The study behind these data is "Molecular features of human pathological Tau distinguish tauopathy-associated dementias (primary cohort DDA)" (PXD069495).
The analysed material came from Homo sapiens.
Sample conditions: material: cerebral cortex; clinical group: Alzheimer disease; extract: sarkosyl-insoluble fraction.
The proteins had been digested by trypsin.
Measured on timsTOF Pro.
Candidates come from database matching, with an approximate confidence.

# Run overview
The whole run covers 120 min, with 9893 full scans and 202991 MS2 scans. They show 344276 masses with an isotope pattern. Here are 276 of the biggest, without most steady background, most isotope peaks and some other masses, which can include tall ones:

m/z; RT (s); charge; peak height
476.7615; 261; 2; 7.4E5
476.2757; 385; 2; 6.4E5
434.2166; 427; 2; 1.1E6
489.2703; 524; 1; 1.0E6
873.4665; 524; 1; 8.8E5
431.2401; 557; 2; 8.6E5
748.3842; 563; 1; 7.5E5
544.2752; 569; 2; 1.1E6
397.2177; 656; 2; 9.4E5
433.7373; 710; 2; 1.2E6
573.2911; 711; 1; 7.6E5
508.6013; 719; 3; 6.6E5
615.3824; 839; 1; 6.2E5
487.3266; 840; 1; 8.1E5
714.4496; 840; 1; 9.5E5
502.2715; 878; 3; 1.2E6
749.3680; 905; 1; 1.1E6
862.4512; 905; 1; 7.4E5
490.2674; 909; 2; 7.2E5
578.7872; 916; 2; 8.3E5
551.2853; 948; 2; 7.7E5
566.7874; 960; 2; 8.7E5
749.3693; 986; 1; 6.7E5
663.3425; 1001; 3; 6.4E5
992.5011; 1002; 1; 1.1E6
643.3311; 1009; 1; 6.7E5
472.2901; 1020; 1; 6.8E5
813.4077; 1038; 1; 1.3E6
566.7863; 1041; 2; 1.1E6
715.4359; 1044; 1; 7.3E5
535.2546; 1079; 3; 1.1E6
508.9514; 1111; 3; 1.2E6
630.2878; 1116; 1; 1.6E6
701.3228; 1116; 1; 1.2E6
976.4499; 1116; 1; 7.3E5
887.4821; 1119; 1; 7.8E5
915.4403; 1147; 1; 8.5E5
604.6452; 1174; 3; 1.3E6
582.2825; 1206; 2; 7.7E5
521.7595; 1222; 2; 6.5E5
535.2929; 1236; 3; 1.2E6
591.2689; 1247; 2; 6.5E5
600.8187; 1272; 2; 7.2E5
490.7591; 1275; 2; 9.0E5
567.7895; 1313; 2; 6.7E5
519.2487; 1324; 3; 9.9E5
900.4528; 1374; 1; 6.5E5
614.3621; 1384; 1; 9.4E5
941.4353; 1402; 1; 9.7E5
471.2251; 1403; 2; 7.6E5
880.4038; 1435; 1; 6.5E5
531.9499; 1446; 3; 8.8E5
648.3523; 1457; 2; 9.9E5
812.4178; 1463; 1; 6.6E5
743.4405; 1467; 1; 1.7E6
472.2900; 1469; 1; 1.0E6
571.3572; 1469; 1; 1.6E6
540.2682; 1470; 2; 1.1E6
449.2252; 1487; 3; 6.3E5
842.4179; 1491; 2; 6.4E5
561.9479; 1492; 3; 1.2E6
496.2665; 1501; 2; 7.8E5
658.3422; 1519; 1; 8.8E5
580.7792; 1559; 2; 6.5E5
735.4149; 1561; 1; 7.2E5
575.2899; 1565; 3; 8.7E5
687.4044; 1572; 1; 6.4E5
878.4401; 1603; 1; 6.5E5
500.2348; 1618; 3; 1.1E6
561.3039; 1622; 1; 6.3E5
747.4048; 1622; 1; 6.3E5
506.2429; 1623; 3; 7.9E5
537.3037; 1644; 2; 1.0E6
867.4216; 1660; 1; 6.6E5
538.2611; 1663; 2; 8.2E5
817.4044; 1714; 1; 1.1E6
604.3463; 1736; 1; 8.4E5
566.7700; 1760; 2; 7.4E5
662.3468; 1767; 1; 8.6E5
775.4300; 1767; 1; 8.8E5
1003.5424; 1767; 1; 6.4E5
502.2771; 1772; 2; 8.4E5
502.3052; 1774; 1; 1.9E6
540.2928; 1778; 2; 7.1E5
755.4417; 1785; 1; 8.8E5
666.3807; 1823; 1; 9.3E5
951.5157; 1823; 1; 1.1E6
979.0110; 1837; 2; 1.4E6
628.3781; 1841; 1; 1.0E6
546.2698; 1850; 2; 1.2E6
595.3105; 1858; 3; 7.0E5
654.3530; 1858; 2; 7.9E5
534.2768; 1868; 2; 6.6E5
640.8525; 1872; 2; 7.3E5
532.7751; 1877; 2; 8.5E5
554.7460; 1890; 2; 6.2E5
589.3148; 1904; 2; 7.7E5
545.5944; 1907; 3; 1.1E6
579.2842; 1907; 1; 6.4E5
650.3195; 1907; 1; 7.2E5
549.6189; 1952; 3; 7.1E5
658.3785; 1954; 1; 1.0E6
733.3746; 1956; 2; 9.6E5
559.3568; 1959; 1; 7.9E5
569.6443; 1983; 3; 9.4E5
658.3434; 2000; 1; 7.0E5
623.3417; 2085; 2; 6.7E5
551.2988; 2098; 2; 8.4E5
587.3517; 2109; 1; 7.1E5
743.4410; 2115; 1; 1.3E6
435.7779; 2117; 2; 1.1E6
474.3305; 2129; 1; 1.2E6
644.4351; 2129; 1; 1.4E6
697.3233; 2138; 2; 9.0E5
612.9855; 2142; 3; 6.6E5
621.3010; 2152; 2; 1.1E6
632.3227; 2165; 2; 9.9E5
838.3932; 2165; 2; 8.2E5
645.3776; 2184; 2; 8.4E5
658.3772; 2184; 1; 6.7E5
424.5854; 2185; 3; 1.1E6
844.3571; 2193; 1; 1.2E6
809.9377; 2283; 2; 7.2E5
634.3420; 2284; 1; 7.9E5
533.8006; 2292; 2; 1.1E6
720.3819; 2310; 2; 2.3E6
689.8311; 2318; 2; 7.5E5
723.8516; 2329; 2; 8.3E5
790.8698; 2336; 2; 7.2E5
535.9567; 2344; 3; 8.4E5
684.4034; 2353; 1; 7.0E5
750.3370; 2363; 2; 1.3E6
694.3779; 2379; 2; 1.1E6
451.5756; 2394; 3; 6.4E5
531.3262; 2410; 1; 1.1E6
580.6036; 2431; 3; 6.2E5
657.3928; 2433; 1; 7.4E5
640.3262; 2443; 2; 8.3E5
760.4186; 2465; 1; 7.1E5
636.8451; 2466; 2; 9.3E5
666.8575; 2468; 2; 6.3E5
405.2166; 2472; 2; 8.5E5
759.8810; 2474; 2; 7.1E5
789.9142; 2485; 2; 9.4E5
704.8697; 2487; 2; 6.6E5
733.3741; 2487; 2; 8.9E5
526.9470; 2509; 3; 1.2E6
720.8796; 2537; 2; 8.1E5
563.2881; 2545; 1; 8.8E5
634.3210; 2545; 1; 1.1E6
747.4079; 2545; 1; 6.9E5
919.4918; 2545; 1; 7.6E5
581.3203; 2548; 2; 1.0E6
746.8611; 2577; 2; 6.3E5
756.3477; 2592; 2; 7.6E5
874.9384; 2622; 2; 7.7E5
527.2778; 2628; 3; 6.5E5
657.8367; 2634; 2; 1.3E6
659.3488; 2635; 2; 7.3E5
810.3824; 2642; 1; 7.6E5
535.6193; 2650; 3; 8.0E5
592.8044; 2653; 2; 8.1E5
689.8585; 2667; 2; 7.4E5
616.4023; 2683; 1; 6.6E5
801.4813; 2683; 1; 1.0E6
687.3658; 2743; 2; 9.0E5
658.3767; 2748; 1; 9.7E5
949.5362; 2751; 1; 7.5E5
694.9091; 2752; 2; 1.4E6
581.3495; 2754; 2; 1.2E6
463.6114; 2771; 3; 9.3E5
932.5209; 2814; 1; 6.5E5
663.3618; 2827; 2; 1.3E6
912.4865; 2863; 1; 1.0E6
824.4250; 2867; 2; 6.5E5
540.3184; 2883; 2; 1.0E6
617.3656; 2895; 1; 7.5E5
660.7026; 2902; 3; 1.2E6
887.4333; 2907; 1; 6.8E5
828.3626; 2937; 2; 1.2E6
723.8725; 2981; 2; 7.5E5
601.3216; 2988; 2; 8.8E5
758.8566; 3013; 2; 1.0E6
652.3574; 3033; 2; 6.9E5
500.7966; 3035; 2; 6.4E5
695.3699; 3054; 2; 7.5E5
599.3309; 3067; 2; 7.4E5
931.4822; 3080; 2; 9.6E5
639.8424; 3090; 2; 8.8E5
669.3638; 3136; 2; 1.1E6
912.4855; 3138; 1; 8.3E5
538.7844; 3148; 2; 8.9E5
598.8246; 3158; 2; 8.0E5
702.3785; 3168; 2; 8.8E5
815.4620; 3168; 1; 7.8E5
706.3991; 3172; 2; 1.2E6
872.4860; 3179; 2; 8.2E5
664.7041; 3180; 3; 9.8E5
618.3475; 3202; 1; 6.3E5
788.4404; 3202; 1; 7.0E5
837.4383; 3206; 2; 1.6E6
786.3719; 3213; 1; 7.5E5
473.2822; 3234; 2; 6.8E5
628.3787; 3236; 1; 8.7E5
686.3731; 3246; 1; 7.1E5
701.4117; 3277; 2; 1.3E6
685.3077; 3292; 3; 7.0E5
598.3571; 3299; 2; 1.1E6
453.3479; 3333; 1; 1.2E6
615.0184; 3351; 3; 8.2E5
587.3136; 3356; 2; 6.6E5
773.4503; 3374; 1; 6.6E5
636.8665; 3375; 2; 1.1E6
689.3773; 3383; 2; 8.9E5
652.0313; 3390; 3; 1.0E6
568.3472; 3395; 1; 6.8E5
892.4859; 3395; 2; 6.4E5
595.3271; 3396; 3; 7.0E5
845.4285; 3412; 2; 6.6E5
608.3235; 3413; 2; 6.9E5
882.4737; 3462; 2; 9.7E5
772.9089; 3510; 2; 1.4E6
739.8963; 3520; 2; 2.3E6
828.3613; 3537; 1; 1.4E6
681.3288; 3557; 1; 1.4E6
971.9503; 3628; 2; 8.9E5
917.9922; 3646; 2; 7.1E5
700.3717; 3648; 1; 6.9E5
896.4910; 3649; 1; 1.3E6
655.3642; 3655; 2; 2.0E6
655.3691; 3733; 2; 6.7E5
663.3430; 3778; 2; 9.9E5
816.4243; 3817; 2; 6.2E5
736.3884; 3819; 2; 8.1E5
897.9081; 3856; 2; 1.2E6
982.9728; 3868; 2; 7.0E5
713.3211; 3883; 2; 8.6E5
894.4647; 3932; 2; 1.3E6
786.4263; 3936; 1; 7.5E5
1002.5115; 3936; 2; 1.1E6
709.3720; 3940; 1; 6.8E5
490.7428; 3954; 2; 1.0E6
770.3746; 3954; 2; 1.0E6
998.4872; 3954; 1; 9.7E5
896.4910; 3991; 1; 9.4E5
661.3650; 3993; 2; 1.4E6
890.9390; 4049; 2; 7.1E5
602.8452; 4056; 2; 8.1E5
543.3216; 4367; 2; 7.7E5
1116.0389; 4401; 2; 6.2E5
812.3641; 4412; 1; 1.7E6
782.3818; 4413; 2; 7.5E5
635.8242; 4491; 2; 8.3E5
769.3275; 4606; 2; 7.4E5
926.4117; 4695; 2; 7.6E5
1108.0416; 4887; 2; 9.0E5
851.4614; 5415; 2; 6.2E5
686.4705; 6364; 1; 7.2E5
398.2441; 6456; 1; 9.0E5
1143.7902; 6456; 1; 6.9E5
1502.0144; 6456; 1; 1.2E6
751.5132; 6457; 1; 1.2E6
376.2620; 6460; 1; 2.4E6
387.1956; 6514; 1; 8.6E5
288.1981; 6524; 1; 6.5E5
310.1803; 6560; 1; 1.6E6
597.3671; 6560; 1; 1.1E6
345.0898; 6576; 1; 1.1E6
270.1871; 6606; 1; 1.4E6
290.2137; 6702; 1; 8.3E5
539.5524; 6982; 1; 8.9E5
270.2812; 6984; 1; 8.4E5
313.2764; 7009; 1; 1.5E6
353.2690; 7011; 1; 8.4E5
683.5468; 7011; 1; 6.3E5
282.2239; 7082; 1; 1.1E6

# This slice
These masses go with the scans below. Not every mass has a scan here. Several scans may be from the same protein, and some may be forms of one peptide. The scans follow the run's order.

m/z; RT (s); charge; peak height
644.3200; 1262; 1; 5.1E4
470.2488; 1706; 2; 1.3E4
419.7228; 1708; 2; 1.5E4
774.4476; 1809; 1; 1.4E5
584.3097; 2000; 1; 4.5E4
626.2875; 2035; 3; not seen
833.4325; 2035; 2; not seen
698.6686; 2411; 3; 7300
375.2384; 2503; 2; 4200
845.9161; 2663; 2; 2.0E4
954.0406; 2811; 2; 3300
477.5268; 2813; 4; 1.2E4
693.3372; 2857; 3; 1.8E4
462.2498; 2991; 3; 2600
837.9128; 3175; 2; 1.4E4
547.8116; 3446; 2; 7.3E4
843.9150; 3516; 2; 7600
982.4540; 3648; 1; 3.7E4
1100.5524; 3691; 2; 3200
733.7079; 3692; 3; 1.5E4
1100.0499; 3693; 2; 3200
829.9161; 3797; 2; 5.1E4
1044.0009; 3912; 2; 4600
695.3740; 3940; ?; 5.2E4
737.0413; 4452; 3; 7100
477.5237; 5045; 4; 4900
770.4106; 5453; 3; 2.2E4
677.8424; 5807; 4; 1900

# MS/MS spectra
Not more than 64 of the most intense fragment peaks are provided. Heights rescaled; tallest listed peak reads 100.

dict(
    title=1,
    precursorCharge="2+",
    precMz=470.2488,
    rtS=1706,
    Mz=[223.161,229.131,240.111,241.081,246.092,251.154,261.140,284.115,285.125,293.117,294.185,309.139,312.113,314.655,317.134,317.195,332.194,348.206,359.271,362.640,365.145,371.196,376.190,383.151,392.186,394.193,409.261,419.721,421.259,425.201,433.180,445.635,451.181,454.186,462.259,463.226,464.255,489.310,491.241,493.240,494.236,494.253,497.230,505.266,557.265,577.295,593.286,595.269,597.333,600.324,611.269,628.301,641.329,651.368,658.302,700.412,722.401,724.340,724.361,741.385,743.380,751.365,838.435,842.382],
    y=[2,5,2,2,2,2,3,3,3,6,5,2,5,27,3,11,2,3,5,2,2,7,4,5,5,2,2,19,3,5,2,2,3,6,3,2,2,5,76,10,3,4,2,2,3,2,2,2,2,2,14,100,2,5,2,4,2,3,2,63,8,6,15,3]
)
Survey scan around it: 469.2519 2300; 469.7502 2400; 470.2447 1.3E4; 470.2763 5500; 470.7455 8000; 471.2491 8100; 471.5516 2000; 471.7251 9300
Fragment matches: 317.195 is y3 +AAR, 491.241 is y4 +C[Propionamide], 628.301 is y5 +H, 314.655 is y5++, 741.385 is y6 +L, 371.196 is y6++, 838.435 is y7 +P, 419.721 is y7++, 229.131 is y2-NH3, 611.269 is y5-NH3, 724.361 is y6-NH3, 294.185 is b3-H2O, 246.092 is internal-C[Propionamide]A, 312.113 is internal-HC[Propionamide], 348.206 is internal-PLH, 383.151 is internal-HC[Propionamide]A, 425.201 is internal-LHC[Propionamide], 454.186 is internal-HC[Propionamide]AA, 593.286 is internal-PLHC[Propionamide]A
Match: TPLHC[Propionamide]AAR
Posterior probability: 0.99
Runners-up: none
Source protein: Ankyrin-2 (ANK2, Q01484) (or a close relative)

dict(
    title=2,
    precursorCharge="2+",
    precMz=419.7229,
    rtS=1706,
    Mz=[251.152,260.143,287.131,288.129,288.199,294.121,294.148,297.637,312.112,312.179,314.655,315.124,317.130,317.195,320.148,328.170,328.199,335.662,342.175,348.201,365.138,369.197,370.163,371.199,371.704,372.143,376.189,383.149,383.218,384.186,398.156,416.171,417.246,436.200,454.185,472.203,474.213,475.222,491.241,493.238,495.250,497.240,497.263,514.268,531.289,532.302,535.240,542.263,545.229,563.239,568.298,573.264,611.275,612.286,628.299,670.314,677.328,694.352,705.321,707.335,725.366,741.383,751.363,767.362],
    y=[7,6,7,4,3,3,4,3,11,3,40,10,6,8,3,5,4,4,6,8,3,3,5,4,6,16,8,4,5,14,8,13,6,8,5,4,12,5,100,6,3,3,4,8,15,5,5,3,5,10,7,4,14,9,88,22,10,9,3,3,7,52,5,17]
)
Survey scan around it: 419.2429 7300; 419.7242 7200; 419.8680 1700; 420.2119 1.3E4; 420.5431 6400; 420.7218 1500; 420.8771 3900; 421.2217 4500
Compared with scan 1, the neutral mass is about 101.05 Da lighter. Shared peaks include scan 1's y3, y4, y5, y5++, y6 and y6++.
Fragment matches: 317.195 is y3 +AAR, 491.241 is y4 +C[Propionamide], 628.299 is y5 +H, 314.655 is y5++, 741.383 is y6 +L, 371.199 is y6++, 348.201 is b3 +PLH, 474.213 is y4-NH3, 611.275 is y5-NH3, 251.152 is internal-LH, 312.112 is internal-HC[Propionamide], 317.130 is internal-C[Propionamide]AA, 383.149 is internal-HC[Propionamide]A, 454.185 is internal-HC[Propionamide]AA
Match: PLHC[Propionamide]AAR
Posterior probability: 0.90
Runners-up: none
Source protein: Ankyrin-2 (ANK2, Q01484) (or a close relative)

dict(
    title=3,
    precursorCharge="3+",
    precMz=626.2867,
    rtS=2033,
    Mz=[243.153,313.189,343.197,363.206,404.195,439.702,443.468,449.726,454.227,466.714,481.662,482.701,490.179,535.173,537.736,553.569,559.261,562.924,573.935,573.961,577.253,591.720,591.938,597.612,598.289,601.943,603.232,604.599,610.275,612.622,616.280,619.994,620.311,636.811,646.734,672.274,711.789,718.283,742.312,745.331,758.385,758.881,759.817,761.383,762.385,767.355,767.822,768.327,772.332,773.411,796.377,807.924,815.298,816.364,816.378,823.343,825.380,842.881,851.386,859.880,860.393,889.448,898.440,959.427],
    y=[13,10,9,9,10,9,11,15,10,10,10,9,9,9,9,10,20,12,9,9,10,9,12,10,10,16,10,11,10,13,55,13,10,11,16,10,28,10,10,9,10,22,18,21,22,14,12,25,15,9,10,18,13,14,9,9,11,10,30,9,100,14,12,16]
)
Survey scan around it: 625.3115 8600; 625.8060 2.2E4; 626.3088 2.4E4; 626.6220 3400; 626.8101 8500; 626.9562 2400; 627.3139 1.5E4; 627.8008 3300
Fragment matches: 761.383 is y7, 898.440 is y8 +H, 449.726 is y8++, 767.822 is y13++, 859.880 is y15++ +AL, 343.197 is b4, 851.386 is y15-NH3++
Match: SAALLLQNDHNADVQSK + an iron(III) ion in place of three protons (+52.911 Da) (site open)
Posterior probability: 0.40
Runners-up: none
Source protein: Ankyrin-2 (ANK2, Q01484), if the peptide is right

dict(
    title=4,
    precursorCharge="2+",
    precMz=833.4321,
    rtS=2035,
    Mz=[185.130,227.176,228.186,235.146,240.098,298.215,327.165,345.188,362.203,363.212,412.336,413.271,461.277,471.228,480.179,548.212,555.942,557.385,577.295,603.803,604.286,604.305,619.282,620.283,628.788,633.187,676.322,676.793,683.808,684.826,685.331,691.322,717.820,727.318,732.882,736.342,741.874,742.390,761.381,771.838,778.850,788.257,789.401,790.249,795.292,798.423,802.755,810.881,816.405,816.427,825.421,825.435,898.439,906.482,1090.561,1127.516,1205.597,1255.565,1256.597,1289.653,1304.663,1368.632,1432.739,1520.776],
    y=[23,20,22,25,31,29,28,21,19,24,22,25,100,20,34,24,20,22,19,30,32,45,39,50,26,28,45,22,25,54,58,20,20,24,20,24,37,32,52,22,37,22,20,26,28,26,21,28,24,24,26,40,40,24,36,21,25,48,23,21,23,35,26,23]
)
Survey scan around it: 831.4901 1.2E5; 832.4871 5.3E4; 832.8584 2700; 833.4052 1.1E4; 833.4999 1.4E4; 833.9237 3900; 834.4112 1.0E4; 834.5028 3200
Fragment matches: 362.203 is y3 +QSK, 461.277 is y4 +V, 761.381 is y7 +NAD, 898.439 is y8 +H, 1127.516 is y10 +ND, 1255.565 is y11 +Q, 1368.632 is y12 +L, 684.826 is y12++, 185.130 is b2 +AL, 298.215 is b3 +L, 1090.561 is b10, 1205.597 is b11 +D, 1304.663 is b12 +V, 1432.739 is b13 +Q, 619.282 is y11-H2O++, 676.322 is y12-NH3++, 789.401 is y14-NH3++, 685.331 is y12++ M+1
Match: ALLLQNDHNADVQSK
Posterior probability: 0.99
Runners-up: none
Source protein: Ankyrin-2 (ANK2, Q01484)

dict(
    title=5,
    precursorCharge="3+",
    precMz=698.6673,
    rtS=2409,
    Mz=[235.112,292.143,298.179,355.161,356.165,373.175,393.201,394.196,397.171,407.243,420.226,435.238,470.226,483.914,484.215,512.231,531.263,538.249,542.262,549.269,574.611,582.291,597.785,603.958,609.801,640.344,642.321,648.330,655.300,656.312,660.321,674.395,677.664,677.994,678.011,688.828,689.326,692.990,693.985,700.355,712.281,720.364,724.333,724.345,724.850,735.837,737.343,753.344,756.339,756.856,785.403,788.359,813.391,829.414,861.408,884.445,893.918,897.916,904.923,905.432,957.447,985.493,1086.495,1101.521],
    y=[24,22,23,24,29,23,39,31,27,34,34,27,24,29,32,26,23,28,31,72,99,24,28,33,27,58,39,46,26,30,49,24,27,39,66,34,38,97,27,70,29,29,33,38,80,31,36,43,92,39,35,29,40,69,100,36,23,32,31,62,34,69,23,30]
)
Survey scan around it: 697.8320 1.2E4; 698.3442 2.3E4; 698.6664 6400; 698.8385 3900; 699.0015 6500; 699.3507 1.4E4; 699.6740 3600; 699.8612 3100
Fragment matches: 420.226 is y3 +C[Propionamide]VK, 549.269 is y4 +E, 648.330 is y5 +V, 785.403 is y6 +H, 393.201 is y6++, 957.447 is y8 +GD, 756.339 is y13++, 861.408 is y15++ +PL, 904.923 is y16++ +S, 660.321 is y18+++ +GL, 373.175 is b4, 470.226 is b5 +P, 720.364 is b7 +LH, 597.785 is b12++, 655.300 is b13++ +D, 531.263 is y4-H2O, 724.345 is y13-CH4SO++, 829.414 is y15-CH4SO++, 355.161 is b4-H2O, 692.990 is prec-NH3+++, 435.238 is internal-SPLH, 905.432 is y16++ M+1
Match: N[Deamidated]GLSPLHM[Oxidation]AAQGDHVEC[Propionamide]VK
Posterior probability: 0.95
Runners-up: none
Source protein: Ankyrin-2 (ANK2, Q01484)

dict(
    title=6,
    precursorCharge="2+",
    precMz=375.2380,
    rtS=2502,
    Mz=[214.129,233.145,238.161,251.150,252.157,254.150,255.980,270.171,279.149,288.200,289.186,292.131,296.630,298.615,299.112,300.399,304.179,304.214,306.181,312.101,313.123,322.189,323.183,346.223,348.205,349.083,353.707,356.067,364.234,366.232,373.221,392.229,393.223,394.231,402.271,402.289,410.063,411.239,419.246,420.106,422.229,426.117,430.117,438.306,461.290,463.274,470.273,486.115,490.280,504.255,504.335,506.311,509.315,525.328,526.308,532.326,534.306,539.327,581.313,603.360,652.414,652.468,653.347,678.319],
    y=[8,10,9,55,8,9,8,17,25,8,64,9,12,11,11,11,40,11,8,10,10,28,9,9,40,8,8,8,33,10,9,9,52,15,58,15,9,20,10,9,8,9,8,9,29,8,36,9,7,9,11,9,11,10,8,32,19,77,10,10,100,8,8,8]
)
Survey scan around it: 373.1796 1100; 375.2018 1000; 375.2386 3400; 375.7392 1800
Fragment matches: 289.186 is y3 +AAK, 402.271 is y4 +I, 539.327 is y5 +H, 270.171 is y5++, 652.414 is y6 +L, 348.205 is b3 +PLH, 461.290 is b4 +I, 532.326 is b5 +A, 603.360 is b6 +A, 366.232 is prec-H2O++, 322.189 is internal-HIA, 364.234 is internal-LHI, 393.223 is internal-HIAA
Match: PLHIAAK
Posterior probability: 0.90
Runners-up: PLHLAAK (confidence 0.10)
Source protein: Ankyrin-2 (ANK2, Q01484) (or a close relative)

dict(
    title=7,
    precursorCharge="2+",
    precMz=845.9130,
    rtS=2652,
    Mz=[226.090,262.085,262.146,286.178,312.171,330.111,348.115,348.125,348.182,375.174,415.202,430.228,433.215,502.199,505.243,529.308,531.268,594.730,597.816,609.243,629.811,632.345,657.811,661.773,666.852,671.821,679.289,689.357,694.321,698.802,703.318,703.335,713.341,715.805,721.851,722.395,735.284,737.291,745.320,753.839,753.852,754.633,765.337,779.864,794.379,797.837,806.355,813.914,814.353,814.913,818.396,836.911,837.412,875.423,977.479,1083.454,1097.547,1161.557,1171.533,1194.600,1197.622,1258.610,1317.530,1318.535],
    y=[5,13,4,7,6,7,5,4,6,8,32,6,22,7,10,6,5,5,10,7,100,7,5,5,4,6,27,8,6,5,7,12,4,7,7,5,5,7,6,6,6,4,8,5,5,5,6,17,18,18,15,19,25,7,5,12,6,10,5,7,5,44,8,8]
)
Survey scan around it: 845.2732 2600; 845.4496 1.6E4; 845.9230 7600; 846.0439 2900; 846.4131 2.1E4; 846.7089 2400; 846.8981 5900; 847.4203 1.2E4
Fragment matches: 632.345 is y6, 689.357 is y7 +G, 818.396 is y8 +E, 1161.557 is y11 +PM[Oxidation]V, 1258.610 is y12 +P, 629.811 is y12++, 703.318 is y13++ +M[Oxidation], 753.852 is y14++ +T, 286.178 is b3 +LAT, 433.215 is b4 +M[Oxidation], 694.321 is y13-H2O++, 721.851 is y14-CH4SO++, 415.202 is b4-H2O, 813.914 is prec-CH4SO++, 836.911 is prec-H2O++, 837.412 is prec-NH3++
Match: LATM[Oxidation]PPM[Oxidation]VEGEGLASR
Posterior probability: 0.90
Runners-up: none
Source protein: Ankyrin-2 (ANK2, Q01484)

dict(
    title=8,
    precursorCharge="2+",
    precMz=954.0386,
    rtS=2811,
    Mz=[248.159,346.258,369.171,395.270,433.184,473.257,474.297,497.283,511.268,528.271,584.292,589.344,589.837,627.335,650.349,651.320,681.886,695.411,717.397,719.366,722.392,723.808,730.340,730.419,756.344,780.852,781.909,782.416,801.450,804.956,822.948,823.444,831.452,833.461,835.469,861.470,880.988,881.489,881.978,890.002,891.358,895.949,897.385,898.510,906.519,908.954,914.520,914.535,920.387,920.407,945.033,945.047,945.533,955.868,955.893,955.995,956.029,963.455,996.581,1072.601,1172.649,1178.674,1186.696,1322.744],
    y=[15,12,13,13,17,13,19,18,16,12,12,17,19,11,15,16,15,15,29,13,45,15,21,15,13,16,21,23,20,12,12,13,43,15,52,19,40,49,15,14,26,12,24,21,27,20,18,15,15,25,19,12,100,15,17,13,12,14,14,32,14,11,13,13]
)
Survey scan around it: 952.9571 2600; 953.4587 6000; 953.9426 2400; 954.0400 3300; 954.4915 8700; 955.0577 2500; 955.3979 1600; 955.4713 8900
Fragment matches: 474.297 is y4, 730.419 is y7 +GQA, 801.450 is y8 +A, 914.535 is y9 +L, 1072.601 is y11 +AS, 1322.744 is y13 +HI, 861.470 is y17++, 890.002 is y18++ +G, 722.392 is b7, 835.469 is b8 +I, 906.519 is b9 +A, 497.283 is b10++ +S, 589.344 is b12++ +LA, 681.886 is b14++ +GQ, 717.397 is b15++ +A, 781.909 is b16++ +E, 831.452 is b17++ +V, 880.988 is b18++ +V, 881.489 is y18-NH3++, 822.948 is b17-NH3++, 945.033 is prec-H2O++, 945.533 is prec-NH3++, 782.416 is b16++ M+1, 823.444 is b17-NH3++ M+1
Match: KGNTALHIASLAGQAEVVK
Posterior probability: 0.99
Runners-up: none
Source protein: Ankyrin-2 (ANK2, Q01484) (or a close relative)

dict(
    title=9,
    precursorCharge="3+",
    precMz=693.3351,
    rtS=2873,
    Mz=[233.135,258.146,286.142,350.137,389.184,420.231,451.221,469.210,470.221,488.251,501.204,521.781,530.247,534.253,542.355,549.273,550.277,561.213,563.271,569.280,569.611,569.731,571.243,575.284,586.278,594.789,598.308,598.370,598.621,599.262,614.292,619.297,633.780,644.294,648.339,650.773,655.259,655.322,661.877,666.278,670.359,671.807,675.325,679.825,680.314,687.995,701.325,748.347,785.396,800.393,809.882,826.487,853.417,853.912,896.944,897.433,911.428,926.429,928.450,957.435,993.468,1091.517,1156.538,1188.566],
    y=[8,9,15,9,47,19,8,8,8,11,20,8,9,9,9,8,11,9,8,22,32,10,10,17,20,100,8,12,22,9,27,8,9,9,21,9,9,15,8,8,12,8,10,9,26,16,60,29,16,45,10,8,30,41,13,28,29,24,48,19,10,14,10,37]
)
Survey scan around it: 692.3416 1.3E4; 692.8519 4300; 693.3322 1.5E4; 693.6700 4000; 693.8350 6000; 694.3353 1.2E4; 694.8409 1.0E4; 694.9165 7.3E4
Compared with scan 5, this peptide measures about 16.00 Da lighter. Recurring here: scan 5's b5, y3, y4, y5, y6 and y8. Shifted by that mass, divided by the ion's charge: that scan's y13++ to 748.347, y15++ to 853.417, y16++ to 896.944.
Fragment matches: 420.231 is y3 +C[Propionamide]VK, 549.273 is y4 +E, 648.339 is y5 +V, 785.396 is y6 +H, 957.435 is y8 +GD, 1156.538 is y10 +AQ, 614.292 is y11++ +A, 679.825 is y12++ +M, 748.347 is y13++ +H, 853.417 is y15++ +PL, 896.944 is y16++ +S, 286.142 is b3 +N[Deamidated]GL, 470.221 is b5 +SP, 993.468 is b10, 534.253 is y9-H2O++, 258.146 is a3, 853.912 is y15++ M+1
Match: N[Deamidated]GLSPLHMAAQGDHVEC[Propionamide]VK
Posterior probability: 0.98
Runners-up: none
Source protein: Ankyrin-2 (ANK2, Q01484)

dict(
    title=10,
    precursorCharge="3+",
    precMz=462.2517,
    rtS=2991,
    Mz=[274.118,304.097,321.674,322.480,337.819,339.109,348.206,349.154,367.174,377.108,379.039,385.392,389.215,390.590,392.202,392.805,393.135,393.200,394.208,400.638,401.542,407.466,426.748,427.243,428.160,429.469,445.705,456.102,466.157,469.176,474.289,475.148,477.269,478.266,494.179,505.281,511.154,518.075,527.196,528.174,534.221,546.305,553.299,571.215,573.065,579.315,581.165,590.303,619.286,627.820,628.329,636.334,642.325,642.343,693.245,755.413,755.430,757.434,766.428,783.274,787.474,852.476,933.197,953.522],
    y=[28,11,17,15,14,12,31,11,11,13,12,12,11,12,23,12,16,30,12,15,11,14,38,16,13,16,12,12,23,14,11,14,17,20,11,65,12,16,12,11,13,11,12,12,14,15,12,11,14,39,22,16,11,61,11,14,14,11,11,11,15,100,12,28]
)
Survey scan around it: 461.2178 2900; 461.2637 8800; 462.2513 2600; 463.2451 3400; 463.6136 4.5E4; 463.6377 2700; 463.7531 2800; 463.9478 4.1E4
Fragment matches: 392.202 is y3 +AC[Propionamide]K, 505.281 is y4 +I, 642.343 is y5 +H, 321.674 is y5++, 755.430 is y6 +L, 852.476 is y7 +P, 426.748 is y7++, 953.522 is y8 +T, 477.269 is y8++, 579.315 is y10++ +GF, 636.334 is y11++ +N, 627.820 is y11-NH3++, 348.206 is internal-PLH
Match: LNGFTPLHIAC[Propionamide]K
Posterior probability: 0.99
Runners-up: none
Source protein: Ankyrin-2 (ANK2, Q01484) (or a close relative)

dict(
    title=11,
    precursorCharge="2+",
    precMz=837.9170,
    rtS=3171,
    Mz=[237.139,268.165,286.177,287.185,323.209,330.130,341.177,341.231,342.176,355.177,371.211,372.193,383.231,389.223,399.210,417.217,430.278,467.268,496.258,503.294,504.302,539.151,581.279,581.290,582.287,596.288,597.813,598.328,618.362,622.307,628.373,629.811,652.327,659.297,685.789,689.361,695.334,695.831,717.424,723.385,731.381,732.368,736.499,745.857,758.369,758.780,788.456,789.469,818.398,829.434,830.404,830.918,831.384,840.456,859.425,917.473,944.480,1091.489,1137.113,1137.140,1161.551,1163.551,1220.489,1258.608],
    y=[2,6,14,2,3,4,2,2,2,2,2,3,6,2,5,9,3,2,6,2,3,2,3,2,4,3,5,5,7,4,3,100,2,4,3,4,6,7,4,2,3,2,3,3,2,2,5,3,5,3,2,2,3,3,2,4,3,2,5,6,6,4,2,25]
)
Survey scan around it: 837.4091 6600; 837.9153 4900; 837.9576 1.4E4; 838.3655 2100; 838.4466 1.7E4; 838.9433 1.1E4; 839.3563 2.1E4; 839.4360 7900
Relative to scan 7, the neutral mass is about 15.99 Da lighter. Shared peaks include scan 7's b3, y7, y8, y11, y12 and y12++. Shifted by that mass, divided by the ion's charge: scan 7's b4 to 417.217, y13++ to 695.334, y14++ to 745.857.
Fragment matches: 503.294 is y5, 689.361 is y7 +GE, 818.398 is y8 +E, 917.473 is y9 +V, 1161.551 is y11 +PM[Oxidation], 581.279 is y11++, 1258.608 is y12 +P, 629.811 is y12++, 695.334 is y13++ +M, 745.857 is y14++ +T, 286.177 is b3 +LAT, 417.217 is b4 +M, 758.369 is b7 +PPM[Oxidation], 597.813 is y12-CH4SO++, 268.165 is b3-H2O, 399.210 is b4-H2O, 496.258 is b5-H2O, 389.223 is a4, 695.831 is y13++ M+1
Match: LATMPPM[Oxidation]VEGEGLASR
Posterior probability: 0.99
Runners-up: none
Source protein: Ankyrin-2 (ANK2, Q01484)

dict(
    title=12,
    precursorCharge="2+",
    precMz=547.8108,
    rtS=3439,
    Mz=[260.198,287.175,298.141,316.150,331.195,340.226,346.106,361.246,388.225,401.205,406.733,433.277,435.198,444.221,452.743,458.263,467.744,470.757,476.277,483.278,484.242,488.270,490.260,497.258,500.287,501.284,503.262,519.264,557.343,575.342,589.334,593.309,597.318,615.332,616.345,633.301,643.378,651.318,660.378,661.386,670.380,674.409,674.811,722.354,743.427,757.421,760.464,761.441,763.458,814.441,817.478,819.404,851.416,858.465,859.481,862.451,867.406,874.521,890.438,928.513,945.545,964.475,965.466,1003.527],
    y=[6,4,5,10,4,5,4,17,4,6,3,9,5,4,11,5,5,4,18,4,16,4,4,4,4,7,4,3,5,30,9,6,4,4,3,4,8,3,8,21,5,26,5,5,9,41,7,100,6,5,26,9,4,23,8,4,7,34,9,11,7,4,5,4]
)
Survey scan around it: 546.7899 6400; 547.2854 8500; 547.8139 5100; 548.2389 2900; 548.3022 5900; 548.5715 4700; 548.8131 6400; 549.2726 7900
Fragment matches: 260.198 is y2 +LK, 361.246 is y3 +T, 476.277 is y4 +D, 575.342 is y5 +V, 674.409 is y6 +V, 761.441 is y7 +S, 874.521 is y8 +I, 458.263 is y4-H2O, 743.427 is y7-H2O, 298.141 is internal-VDT-H2O, 316.150 is internal-VDT, 401.205 is internal-SVVD
Match: GYISVVDTLK
Posterior probability: 0.99
Runners-up: none
Source protein: Ankyrin-2 (ANK2, Q01484) (or a close relative)

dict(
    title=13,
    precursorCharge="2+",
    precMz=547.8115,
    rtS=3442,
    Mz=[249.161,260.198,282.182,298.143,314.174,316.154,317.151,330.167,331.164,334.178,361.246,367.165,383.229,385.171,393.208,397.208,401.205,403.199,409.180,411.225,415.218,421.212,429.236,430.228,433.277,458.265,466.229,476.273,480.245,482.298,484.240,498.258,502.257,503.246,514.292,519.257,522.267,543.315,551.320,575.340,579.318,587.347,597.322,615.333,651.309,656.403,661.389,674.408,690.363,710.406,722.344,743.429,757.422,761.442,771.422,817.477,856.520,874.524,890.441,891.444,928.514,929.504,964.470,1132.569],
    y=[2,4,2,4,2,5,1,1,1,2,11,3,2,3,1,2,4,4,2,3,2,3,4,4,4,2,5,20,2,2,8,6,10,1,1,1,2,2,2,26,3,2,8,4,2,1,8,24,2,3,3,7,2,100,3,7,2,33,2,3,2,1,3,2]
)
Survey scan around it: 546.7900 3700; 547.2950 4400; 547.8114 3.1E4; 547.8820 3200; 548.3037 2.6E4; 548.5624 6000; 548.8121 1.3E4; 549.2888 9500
The same precursor as scan 12 and at about the same time. Recurring here: that scan's y2, y3, y4, y5, y6, y7 and y8.
Fragment matches: 260.198 is y2 +LK, 361.246 is y3 +T, 476.273 is y4 +D, 575.340 is y5 +V, 674.408 is y6 +V, 761.442 is y7 +S, 874.524 is y8 +I, 334.178 is b3 +GYI, 421.212 is b4 +S, 458.265 is y4-H2O, 656.403 is y6-H2O, 743.429 is y7-H2O, 856.520 is y8-H2O, 403.199 is b4-H2O, 314.174 is internal-VVD, 330.167 is internal-DTL, 401.205 is internal-SVVD, 415.218 is internal-VVDT, 429.236 is internal-VDTL
Match: GYISVVDTLK
Posterior probability: 0.99
Runners-up: none
Source protein: Ankyrin-2 (ANK2, Q01484) (or a close relative)

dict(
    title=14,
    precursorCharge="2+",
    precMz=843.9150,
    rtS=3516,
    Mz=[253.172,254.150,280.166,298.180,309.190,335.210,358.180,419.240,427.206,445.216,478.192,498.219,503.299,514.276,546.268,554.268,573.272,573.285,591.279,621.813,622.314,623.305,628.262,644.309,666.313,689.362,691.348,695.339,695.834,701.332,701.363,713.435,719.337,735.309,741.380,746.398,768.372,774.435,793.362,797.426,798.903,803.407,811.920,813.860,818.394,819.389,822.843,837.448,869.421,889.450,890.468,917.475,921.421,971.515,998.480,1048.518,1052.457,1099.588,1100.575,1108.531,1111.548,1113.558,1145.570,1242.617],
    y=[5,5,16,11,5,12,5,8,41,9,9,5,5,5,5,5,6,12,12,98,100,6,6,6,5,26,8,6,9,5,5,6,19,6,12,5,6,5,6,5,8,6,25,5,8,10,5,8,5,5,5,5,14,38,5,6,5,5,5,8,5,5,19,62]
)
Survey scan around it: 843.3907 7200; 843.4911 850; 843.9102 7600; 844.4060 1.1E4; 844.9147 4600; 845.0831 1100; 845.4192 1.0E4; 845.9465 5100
Fragment matches: -
Match: none found

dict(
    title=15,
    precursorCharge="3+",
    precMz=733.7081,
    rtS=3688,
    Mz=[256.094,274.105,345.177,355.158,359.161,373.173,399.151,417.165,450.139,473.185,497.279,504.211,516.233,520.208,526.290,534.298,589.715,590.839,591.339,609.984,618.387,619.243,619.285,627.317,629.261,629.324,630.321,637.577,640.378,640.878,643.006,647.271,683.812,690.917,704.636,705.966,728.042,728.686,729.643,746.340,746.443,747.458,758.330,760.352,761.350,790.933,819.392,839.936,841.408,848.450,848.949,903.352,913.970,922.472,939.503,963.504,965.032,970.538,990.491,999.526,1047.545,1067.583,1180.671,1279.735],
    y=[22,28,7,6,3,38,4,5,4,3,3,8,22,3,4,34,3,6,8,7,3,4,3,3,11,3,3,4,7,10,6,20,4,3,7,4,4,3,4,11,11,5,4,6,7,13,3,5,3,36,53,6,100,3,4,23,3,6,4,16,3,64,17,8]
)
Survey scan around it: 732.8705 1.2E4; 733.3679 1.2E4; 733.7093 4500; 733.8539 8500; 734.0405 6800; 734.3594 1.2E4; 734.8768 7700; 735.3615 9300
Fragment matches: 618.387 is y6, 746.443 is y7 +Q, 970.538 is y9 +SH, 1067.583 is y10 +P, 534.298 is y10++, 1180.671 is y11 +I, 590.839 is y11++, 1279.735 is y12 +V, 640.378 is y12++, 790.933 is y15++ +DSV, 848.450 is y16++ +D, 913.970 is y17++ +M, 963.504 is y18++ +V, 274.105 is b3 +DSA, 373.173 is b4 +V, 504.211 is b5 +M, 619.243 is b6 +D, 839.936 is y16-NH3++, 256.094 is b3-H2O, 355.158 is b4-H2O, 345.177 is a4, 728.042 is prec-NH3+++, 417.165 is internal-DDSV, 591.339 is y11++ M+1, 640.878 is y12++ M+1, 848.949 is y16++ M+1
Match: DSAVMDDSVVIPSHQVSTLAK
Posterior probability: 0.99
Runners-up: none
Source protein: Ankyrin-2 (ANK2, Q01484)

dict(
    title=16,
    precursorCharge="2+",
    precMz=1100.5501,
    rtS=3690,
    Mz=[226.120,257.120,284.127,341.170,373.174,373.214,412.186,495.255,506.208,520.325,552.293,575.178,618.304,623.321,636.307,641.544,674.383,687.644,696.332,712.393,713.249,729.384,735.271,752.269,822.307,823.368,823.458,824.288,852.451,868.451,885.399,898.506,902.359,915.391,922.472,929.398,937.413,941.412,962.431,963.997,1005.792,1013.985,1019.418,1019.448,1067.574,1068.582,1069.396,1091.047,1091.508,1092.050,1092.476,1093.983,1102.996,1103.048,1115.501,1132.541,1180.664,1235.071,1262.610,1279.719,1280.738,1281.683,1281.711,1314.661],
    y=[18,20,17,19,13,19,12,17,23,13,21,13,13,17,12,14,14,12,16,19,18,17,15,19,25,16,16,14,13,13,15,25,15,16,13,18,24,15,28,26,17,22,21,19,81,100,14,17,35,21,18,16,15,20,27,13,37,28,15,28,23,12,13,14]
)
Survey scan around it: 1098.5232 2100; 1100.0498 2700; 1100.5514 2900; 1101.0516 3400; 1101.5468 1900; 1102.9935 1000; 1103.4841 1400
Fragment matches: -
Match: unassigned

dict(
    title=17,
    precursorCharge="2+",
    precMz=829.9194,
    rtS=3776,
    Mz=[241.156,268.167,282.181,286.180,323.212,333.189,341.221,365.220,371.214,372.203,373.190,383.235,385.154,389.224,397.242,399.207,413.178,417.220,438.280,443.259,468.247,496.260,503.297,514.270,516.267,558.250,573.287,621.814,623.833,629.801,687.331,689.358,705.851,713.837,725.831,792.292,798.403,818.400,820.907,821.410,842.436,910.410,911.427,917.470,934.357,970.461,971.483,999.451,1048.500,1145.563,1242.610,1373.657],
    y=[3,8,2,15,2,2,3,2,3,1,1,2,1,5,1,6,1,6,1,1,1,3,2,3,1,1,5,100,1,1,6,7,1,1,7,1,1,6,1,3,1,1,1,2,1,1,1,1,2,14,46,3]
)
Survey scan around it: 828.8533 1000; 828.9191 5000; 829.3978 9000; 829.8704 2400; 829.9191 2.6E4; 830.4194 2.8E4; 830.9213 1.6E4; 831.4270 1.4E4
Compared with scan 11, the neutral mass is about 16.00 Da lighter. The peaks in common include that scan's b3, b4, y5, y7, y8 and y9. Moved by the same mass, divided by the ion's charge: scan 11's y11 to 1145.563, y11++ to 573.287, y12 to 1242.610, y12++ to 621.814, y13++ to 687.331.
Fragment matches: 333.189 is y3 +ASR, 503.297 is y5 +GL, 689.358 is y7 +GE, 818.400 is y8 +E, 917.470 is y9 +V, 1048.500 is y10 +M, 1145.563 is y11 +P, 573.287 is y11++, 1242.610 is y12 +P, 621.814 is y12++, 1373.657 is y13 +M, 687.331 is y13++, 286.180 is b3 +LAT, 417.220 is b4 +M, 514.270 is b5 +P, 970.461 is b9, 268.167 is b3-H2O, 399.207 is b4-H2O, 496.260 is b5-H2O, 389.224 is a4, 820.907 is prec-H2O++, 821.410 is prec-NH3++
Match: LATMPPMVEGEGLASR
Posterior probability: 0.99
Runners-up: none
Source protein: Ankyrin-2 (ANK2, Q01484)

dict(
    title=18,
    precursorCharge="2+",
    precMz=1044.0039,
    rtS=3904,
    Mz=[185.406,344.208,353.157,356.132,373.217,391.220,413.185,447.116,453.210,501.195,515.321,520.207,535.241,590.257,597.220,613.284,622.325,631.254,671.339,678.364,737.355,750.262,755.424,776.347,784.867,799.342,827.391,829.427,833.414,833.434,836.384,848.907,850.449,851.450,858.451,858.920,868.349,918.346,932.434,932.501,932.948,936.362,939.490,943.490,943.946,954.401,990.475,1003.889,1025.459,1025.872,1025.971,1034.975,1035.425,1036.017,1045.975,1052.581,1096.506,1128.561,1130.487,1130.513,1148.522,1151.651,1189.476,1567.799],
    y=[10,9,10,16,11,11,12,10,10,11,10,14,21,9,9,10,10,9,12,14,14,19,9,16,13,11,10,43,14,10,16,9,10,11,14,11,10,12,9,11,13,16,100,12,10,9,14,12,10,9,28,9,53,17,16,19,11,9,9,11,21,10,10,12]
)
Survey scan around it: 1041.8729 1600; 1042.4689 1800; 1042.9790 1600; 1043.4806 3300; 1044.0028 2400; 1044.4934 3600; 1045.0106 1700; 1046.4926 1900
Fragment matches: 391.220 is y4, 939.490 is y9, 1052.581 is y10 +I, 1151.651 is y11 +V, 1567.799 is y15, 520.207 is b5, 750.262 is b7 +DD, 936.362 is b9 +SV, 1035.425 is b10 +V, 1148.522 is b11 +I, 848.907 is b16++, 918.346 is b9-H2O, 1130.513 is b11-H2O, 990.475 is b19-H2O++, 353.157 is internal-SHQ
Match: DSAVM[Oxidation]DDSVVIPSHQVSTLA
Posterior probability: 0.90
Runners-up: none
Source protein: Ankyrin-2 (ANK2, Q01484)

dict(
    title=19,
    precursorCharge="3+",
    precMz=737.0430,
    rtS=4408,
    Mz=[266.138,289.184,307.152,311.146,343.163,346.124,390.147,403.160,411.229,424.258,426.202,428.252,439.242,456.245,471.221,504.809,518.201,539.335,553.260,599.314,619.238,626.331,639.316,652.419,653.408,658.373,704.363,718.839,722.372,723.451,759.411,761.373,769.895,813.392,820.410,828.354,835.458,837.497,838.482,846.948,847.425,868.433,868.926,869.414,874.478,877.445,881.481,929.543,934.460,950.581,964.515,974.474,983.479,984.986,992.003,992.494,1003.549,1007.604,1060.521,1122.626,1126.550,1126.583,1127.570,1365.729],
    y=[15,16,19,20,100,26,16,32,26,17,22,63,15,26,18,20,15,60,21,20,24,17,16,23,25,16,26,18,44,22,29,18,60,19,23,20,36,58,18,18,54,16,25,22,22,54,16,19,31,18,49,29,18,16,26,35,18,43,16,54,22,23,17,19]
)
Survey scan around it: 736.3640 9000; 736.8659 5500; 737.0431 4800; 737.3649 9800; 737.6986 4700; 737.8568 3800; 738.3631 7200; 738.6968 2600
Fragment matches: 289.184 is y3 +AAK, 539.335 is y5 +HL, 652.419 is y6 +L, 723.451 is y7 +A, 837.497 is y8 +N, 950.581 is y9 +L, 1007.604 is y10 +G, 1122.626 is y11 +N[Deamidated], 769.895 is y14++ +C[Propionamide]NQ, 820.410 is y15++ +T, 877.445 is y16++ +N, 343.163 is b4, 456.245 is b5 +I, 761.373 is y14-NH3++, 868.433 is y16-H2O++, 868.926 is y16-NH3++, 553.260 is b6-NH3, 828.354 is b8-NH3, 428.252 is a5, 390.147 is internal-NTC[Propionamide], 518.201 is internal-TC[Propionamide]NQ
Match: GGIDINTC[Propionamide]NQN[Deamidated]GLNALHLAAK
Posterior probability: 0.98
Runners-up: none
Source protein: Ankyrin-2 (ANK2, Q01484)

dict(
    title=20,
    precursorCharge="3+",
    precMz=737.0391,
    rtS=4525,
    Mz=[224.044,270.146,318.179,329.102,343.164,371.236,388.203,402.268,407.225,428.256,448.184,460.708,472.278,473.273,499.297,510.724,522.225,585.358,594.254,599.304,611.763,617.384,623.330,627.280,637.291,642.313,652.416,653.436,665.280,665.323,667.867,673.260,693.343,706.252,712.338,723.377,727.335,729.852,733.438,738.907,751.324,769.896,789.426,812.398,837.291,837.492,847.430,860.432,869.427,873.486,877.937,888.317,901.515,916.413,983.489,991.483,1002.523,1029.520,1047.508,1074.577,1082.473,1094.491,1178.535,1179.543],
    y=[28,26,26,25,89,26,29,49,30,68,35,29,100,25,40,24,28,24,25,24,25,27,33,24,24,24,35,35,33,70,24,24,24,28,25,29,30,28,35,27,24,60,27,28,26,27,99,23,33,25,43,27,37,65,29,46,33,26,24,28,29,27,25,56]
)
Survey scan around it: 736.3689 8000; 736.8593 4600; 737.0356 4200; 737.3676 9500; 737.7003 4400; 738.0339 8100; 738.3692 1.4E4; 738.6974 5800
Fragment matches: 402.268 is y4, 652.416 is y6 +LH, 837.492 is y8 +NA, 769.896 is y14++, 991.483 is y18++, 343.164 is b4
Match: GGIDINTC[Propionamide]NQN[Deamidated]GLNALHLAAK
Posterior probability: 0.50
Runners-up: GGIDINTC[Propionamide]N[Deamidated]QNGLNALHLAAK (confidence 0.20); GGIDINTC[Propionamide]NQ[Deamidated]NGLNALHLAAK (confidence 0.05)
Source protein: Ankyrin-2 (ANK2, Q01484), if the peptide is right

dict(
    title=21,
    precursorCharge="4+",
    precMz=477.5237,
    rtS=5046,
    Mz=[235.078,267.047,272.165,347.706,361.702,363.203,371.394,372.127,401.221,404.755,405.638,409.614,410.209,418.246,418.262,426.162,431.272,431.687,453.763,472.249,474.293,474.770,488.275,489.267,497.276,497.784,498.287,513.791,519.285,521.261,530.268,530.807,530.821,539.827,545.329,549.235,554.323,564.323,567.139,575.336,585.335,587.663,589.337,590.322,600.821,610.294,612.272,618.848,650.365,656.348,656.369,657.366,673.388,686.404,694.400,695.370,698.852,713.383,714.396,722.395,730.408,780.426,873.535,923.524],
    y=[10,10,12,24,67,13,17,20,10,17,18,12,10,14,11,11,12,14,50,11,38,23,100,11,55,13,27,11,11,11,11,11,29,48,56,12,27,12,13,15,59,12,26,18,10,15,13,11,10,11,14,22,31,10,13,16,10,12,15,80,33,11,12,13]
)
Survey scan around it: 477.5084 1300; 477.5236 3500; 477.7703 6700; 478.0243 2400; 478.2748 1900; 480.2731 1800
Same neutral mass as scan 8, at another charge, but 37 min later. Shared peaks include scan 8's b7, b10++, b12++, y4 and y7.
Fragment matches: 474.293 is y4, 545.329 is y5 +A, 673.388 is y6 +Q, 730.408 is y7 +G, 401.221 is b4, 472.249 is b5 +A, 585.335 is b6 +L, 722.395 is b7 +H, 361.702 is b7++, 418.246 is b8++ +I, 453.763 is b9++ +A, 497.276 is b10++ +S, 589.337 is b12++ +LA, 587.663 is b18+++, 656.369 is y6-NH3, 713.383 is y7-NH3, 488.275 is b10-H2O++, 694.400 is a7
Match: KGNTALHIASLAGQAEVVK
Posterior probability: 0.99
Runners-up: none
Source protein: Ankyrin-2 (ANK2, Q01484) (or a close relative)

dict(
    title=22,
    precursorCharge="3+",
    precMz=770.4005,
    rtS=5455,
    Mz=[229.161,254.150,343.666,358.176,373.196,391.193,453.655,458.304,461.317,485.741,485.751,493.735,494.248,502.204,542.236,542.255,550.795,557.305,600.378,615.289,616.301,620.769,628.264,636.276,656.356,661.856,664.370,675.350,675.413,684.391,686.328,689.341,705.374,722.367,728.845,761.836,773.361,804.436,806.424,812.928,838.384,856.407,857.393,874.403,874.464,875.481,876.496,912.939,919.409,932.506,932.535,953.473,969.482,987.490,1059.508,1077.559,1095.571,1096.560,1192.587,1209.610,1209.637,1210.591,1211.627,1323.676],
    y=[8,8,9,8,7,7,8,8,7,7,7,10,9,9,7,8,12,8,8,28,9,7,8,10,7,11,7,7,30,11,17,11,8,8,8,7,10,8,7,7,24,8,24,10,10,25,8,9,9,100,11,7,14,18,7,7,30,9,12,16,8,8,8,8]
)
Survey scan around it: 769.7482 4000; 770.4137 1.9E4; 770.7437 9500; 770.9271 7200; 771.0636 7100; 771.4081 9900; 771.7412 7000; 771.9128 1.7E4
Fragment matches: 675.413 is y6, 804.436 is y7 +E, 875.481 is y8 +A, 932.506 is y9 +G, 1095.571 is y10 +Y, 1209.610 is y11 +N, 661.856 is y12++ +L, 502.204 is b4, 615.289 is b5 +I, 686.328 is b6 +A, 773.361 is b7 +S, 874.403 is b8 +T, 987.490 is b9 +L, 1077.559 is y10-H2O, 1192.587 is y11-NH3, 856.407 is b8-H2O, 857.393 is b8-NH3, 969.482 is b9-H2O
Match: NQMQIASTLLNYGAETNIVTK
Posterior probability: 0.99
Runners-up: none
Source protein: Ankyrin-2 (ANK2, Q01484)

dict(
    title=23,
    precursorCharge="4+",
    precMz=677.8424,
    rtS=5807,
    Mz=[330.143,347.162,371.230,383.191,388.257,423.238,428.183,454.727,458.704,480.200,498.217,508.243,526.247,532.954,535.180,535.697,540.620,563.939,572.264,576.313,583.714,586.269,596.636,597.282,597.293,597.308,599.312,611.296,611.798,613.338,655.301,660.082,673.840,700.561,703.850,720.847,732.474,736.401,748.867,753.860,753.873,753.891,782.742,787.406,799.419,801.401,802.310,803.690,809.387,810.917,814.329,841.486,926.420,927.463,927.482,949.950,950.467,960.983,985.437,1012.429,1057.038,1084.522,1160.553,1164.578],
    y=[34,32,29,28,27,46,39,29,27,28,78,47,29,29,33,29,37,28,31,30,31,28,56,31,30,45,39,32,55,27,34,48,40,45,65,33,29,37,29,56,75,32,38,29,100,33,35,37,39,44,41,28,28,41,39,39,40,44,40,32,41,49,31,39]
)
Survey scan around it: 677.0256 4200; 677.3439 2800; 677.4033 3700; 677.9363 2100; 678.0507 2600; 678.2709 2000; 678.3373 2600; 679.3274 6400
Fragment matches: 985.437 is y8, 1084.522 is y9 +V, 611.296 is y10++ +H, 753.873 is y13++ +TAL, 540.620 is y14+++ +L, 660.082 is y23++++, 383.191 is b4, 498.217 is b5 +D, 597.293 is b6 +V, 801.401 is y14-H2O++, 480.200 is b5-H2O
Match: APVDDVTLDYLTALHVAAHC[Propionamide]GHYR
Posterior probability: 0.90
Runners-up: none
Source protein: Ankyrin-2 (ANK2, Q01484)

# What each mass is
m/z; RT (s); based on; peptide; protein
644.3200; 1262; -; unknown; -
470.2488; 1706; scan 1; TPLHC[Propionamide]AAR; ANK2 (or a close relative)
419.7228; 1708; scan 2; PLHC[Propionamide]AAR; ANK2 (or a close relative)
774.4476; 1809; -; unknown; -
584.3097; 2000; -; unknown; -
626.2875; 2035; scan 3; SAALLLQNDHNADVQSK with an iron(III) ion in place of three protons (+52.911 Da) (unlocalised) (only a guess); ANK2, if the peptide is right
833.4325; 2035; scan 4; ALLLQNDHNADVQSK; ANK2
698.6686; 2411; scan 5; N[Deamidated]GLSPLHM[Oxidation]AAQGDHVEC[Propionamide]VK; ANK2
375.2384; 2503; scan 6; PLHIAAK; ANK2 (or a close relative)
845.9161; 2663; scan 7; LATM[Oxidation]PPM[Oxidation]VEGEGLASR; ANK2
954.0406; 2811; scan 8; KGNTALHIASLAGQAEVVK; ANK2 (or a close relative)
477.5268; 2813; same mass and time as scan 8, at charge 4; KGNTALHIASLAGQAEVVK; ANK2 (or a close relative)
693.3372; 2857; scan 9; N[Deamidated]GLSPLHMAAQGDHVEC[Propionamide]VK; ANK2
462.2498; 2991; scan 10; LNGFTPLHIAC[Propionamide]K; ANK2 (or a close relative)
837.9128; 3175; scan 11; LATMPPM[Oxidation]VEGEGLASR; ANK2
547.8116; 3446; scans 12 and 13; GYISVVDTLK; ANK2 (or a close relative)
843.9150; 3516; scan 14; unknown; -
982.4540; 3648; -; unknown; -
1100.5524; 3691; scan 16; unknown; -
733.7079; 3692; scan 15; DSAVMDDSVVIPSHQVSTLAK; ANK2
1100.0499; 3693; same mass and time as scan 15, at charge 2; DSAVMDDSVVIPSHQVSTLAK; ANK2
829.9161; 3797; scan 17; LATMPPMVEGEGLASR; ANK2
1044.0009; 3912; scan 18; DSAVM[Oxidation]DDSVVIPSHQVSTLA; ANK2
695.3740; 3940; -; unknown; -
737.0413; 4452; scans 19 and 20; GGIDINTC[Propionamide]NQN[Deamidated]GLNALHLAAK; ANK2
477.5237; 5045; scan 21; KGNTALHIASLAGQAEVVK; ANK2 (or a close relative)
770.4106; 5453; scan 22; NQMQIASTLLNYGAETNIVTK; ANK2
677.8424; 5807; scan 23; APVDDVTLDYLTALHVAAHC[Propionamide]GHYR; ANK2

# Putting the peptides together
- Scans 1, 2, 4, 5, 6, 7, 8, 9, 10, 11, 12, 13, 15, 17, 18, 19, 21, 22 and 23: 14 peptides of Ankyrin-2 (ANK2, Q01484). These scans cover residues 53-73, 96-114, 209-223, 301-308, 331-349, 356-379, 396-407, 632-638, 640-660, 805-814, 918-938 and 1014-1029 of its 3957 residues. 6 of the peptides could also come from a close relative. Scans 3 and 20 may belong here too.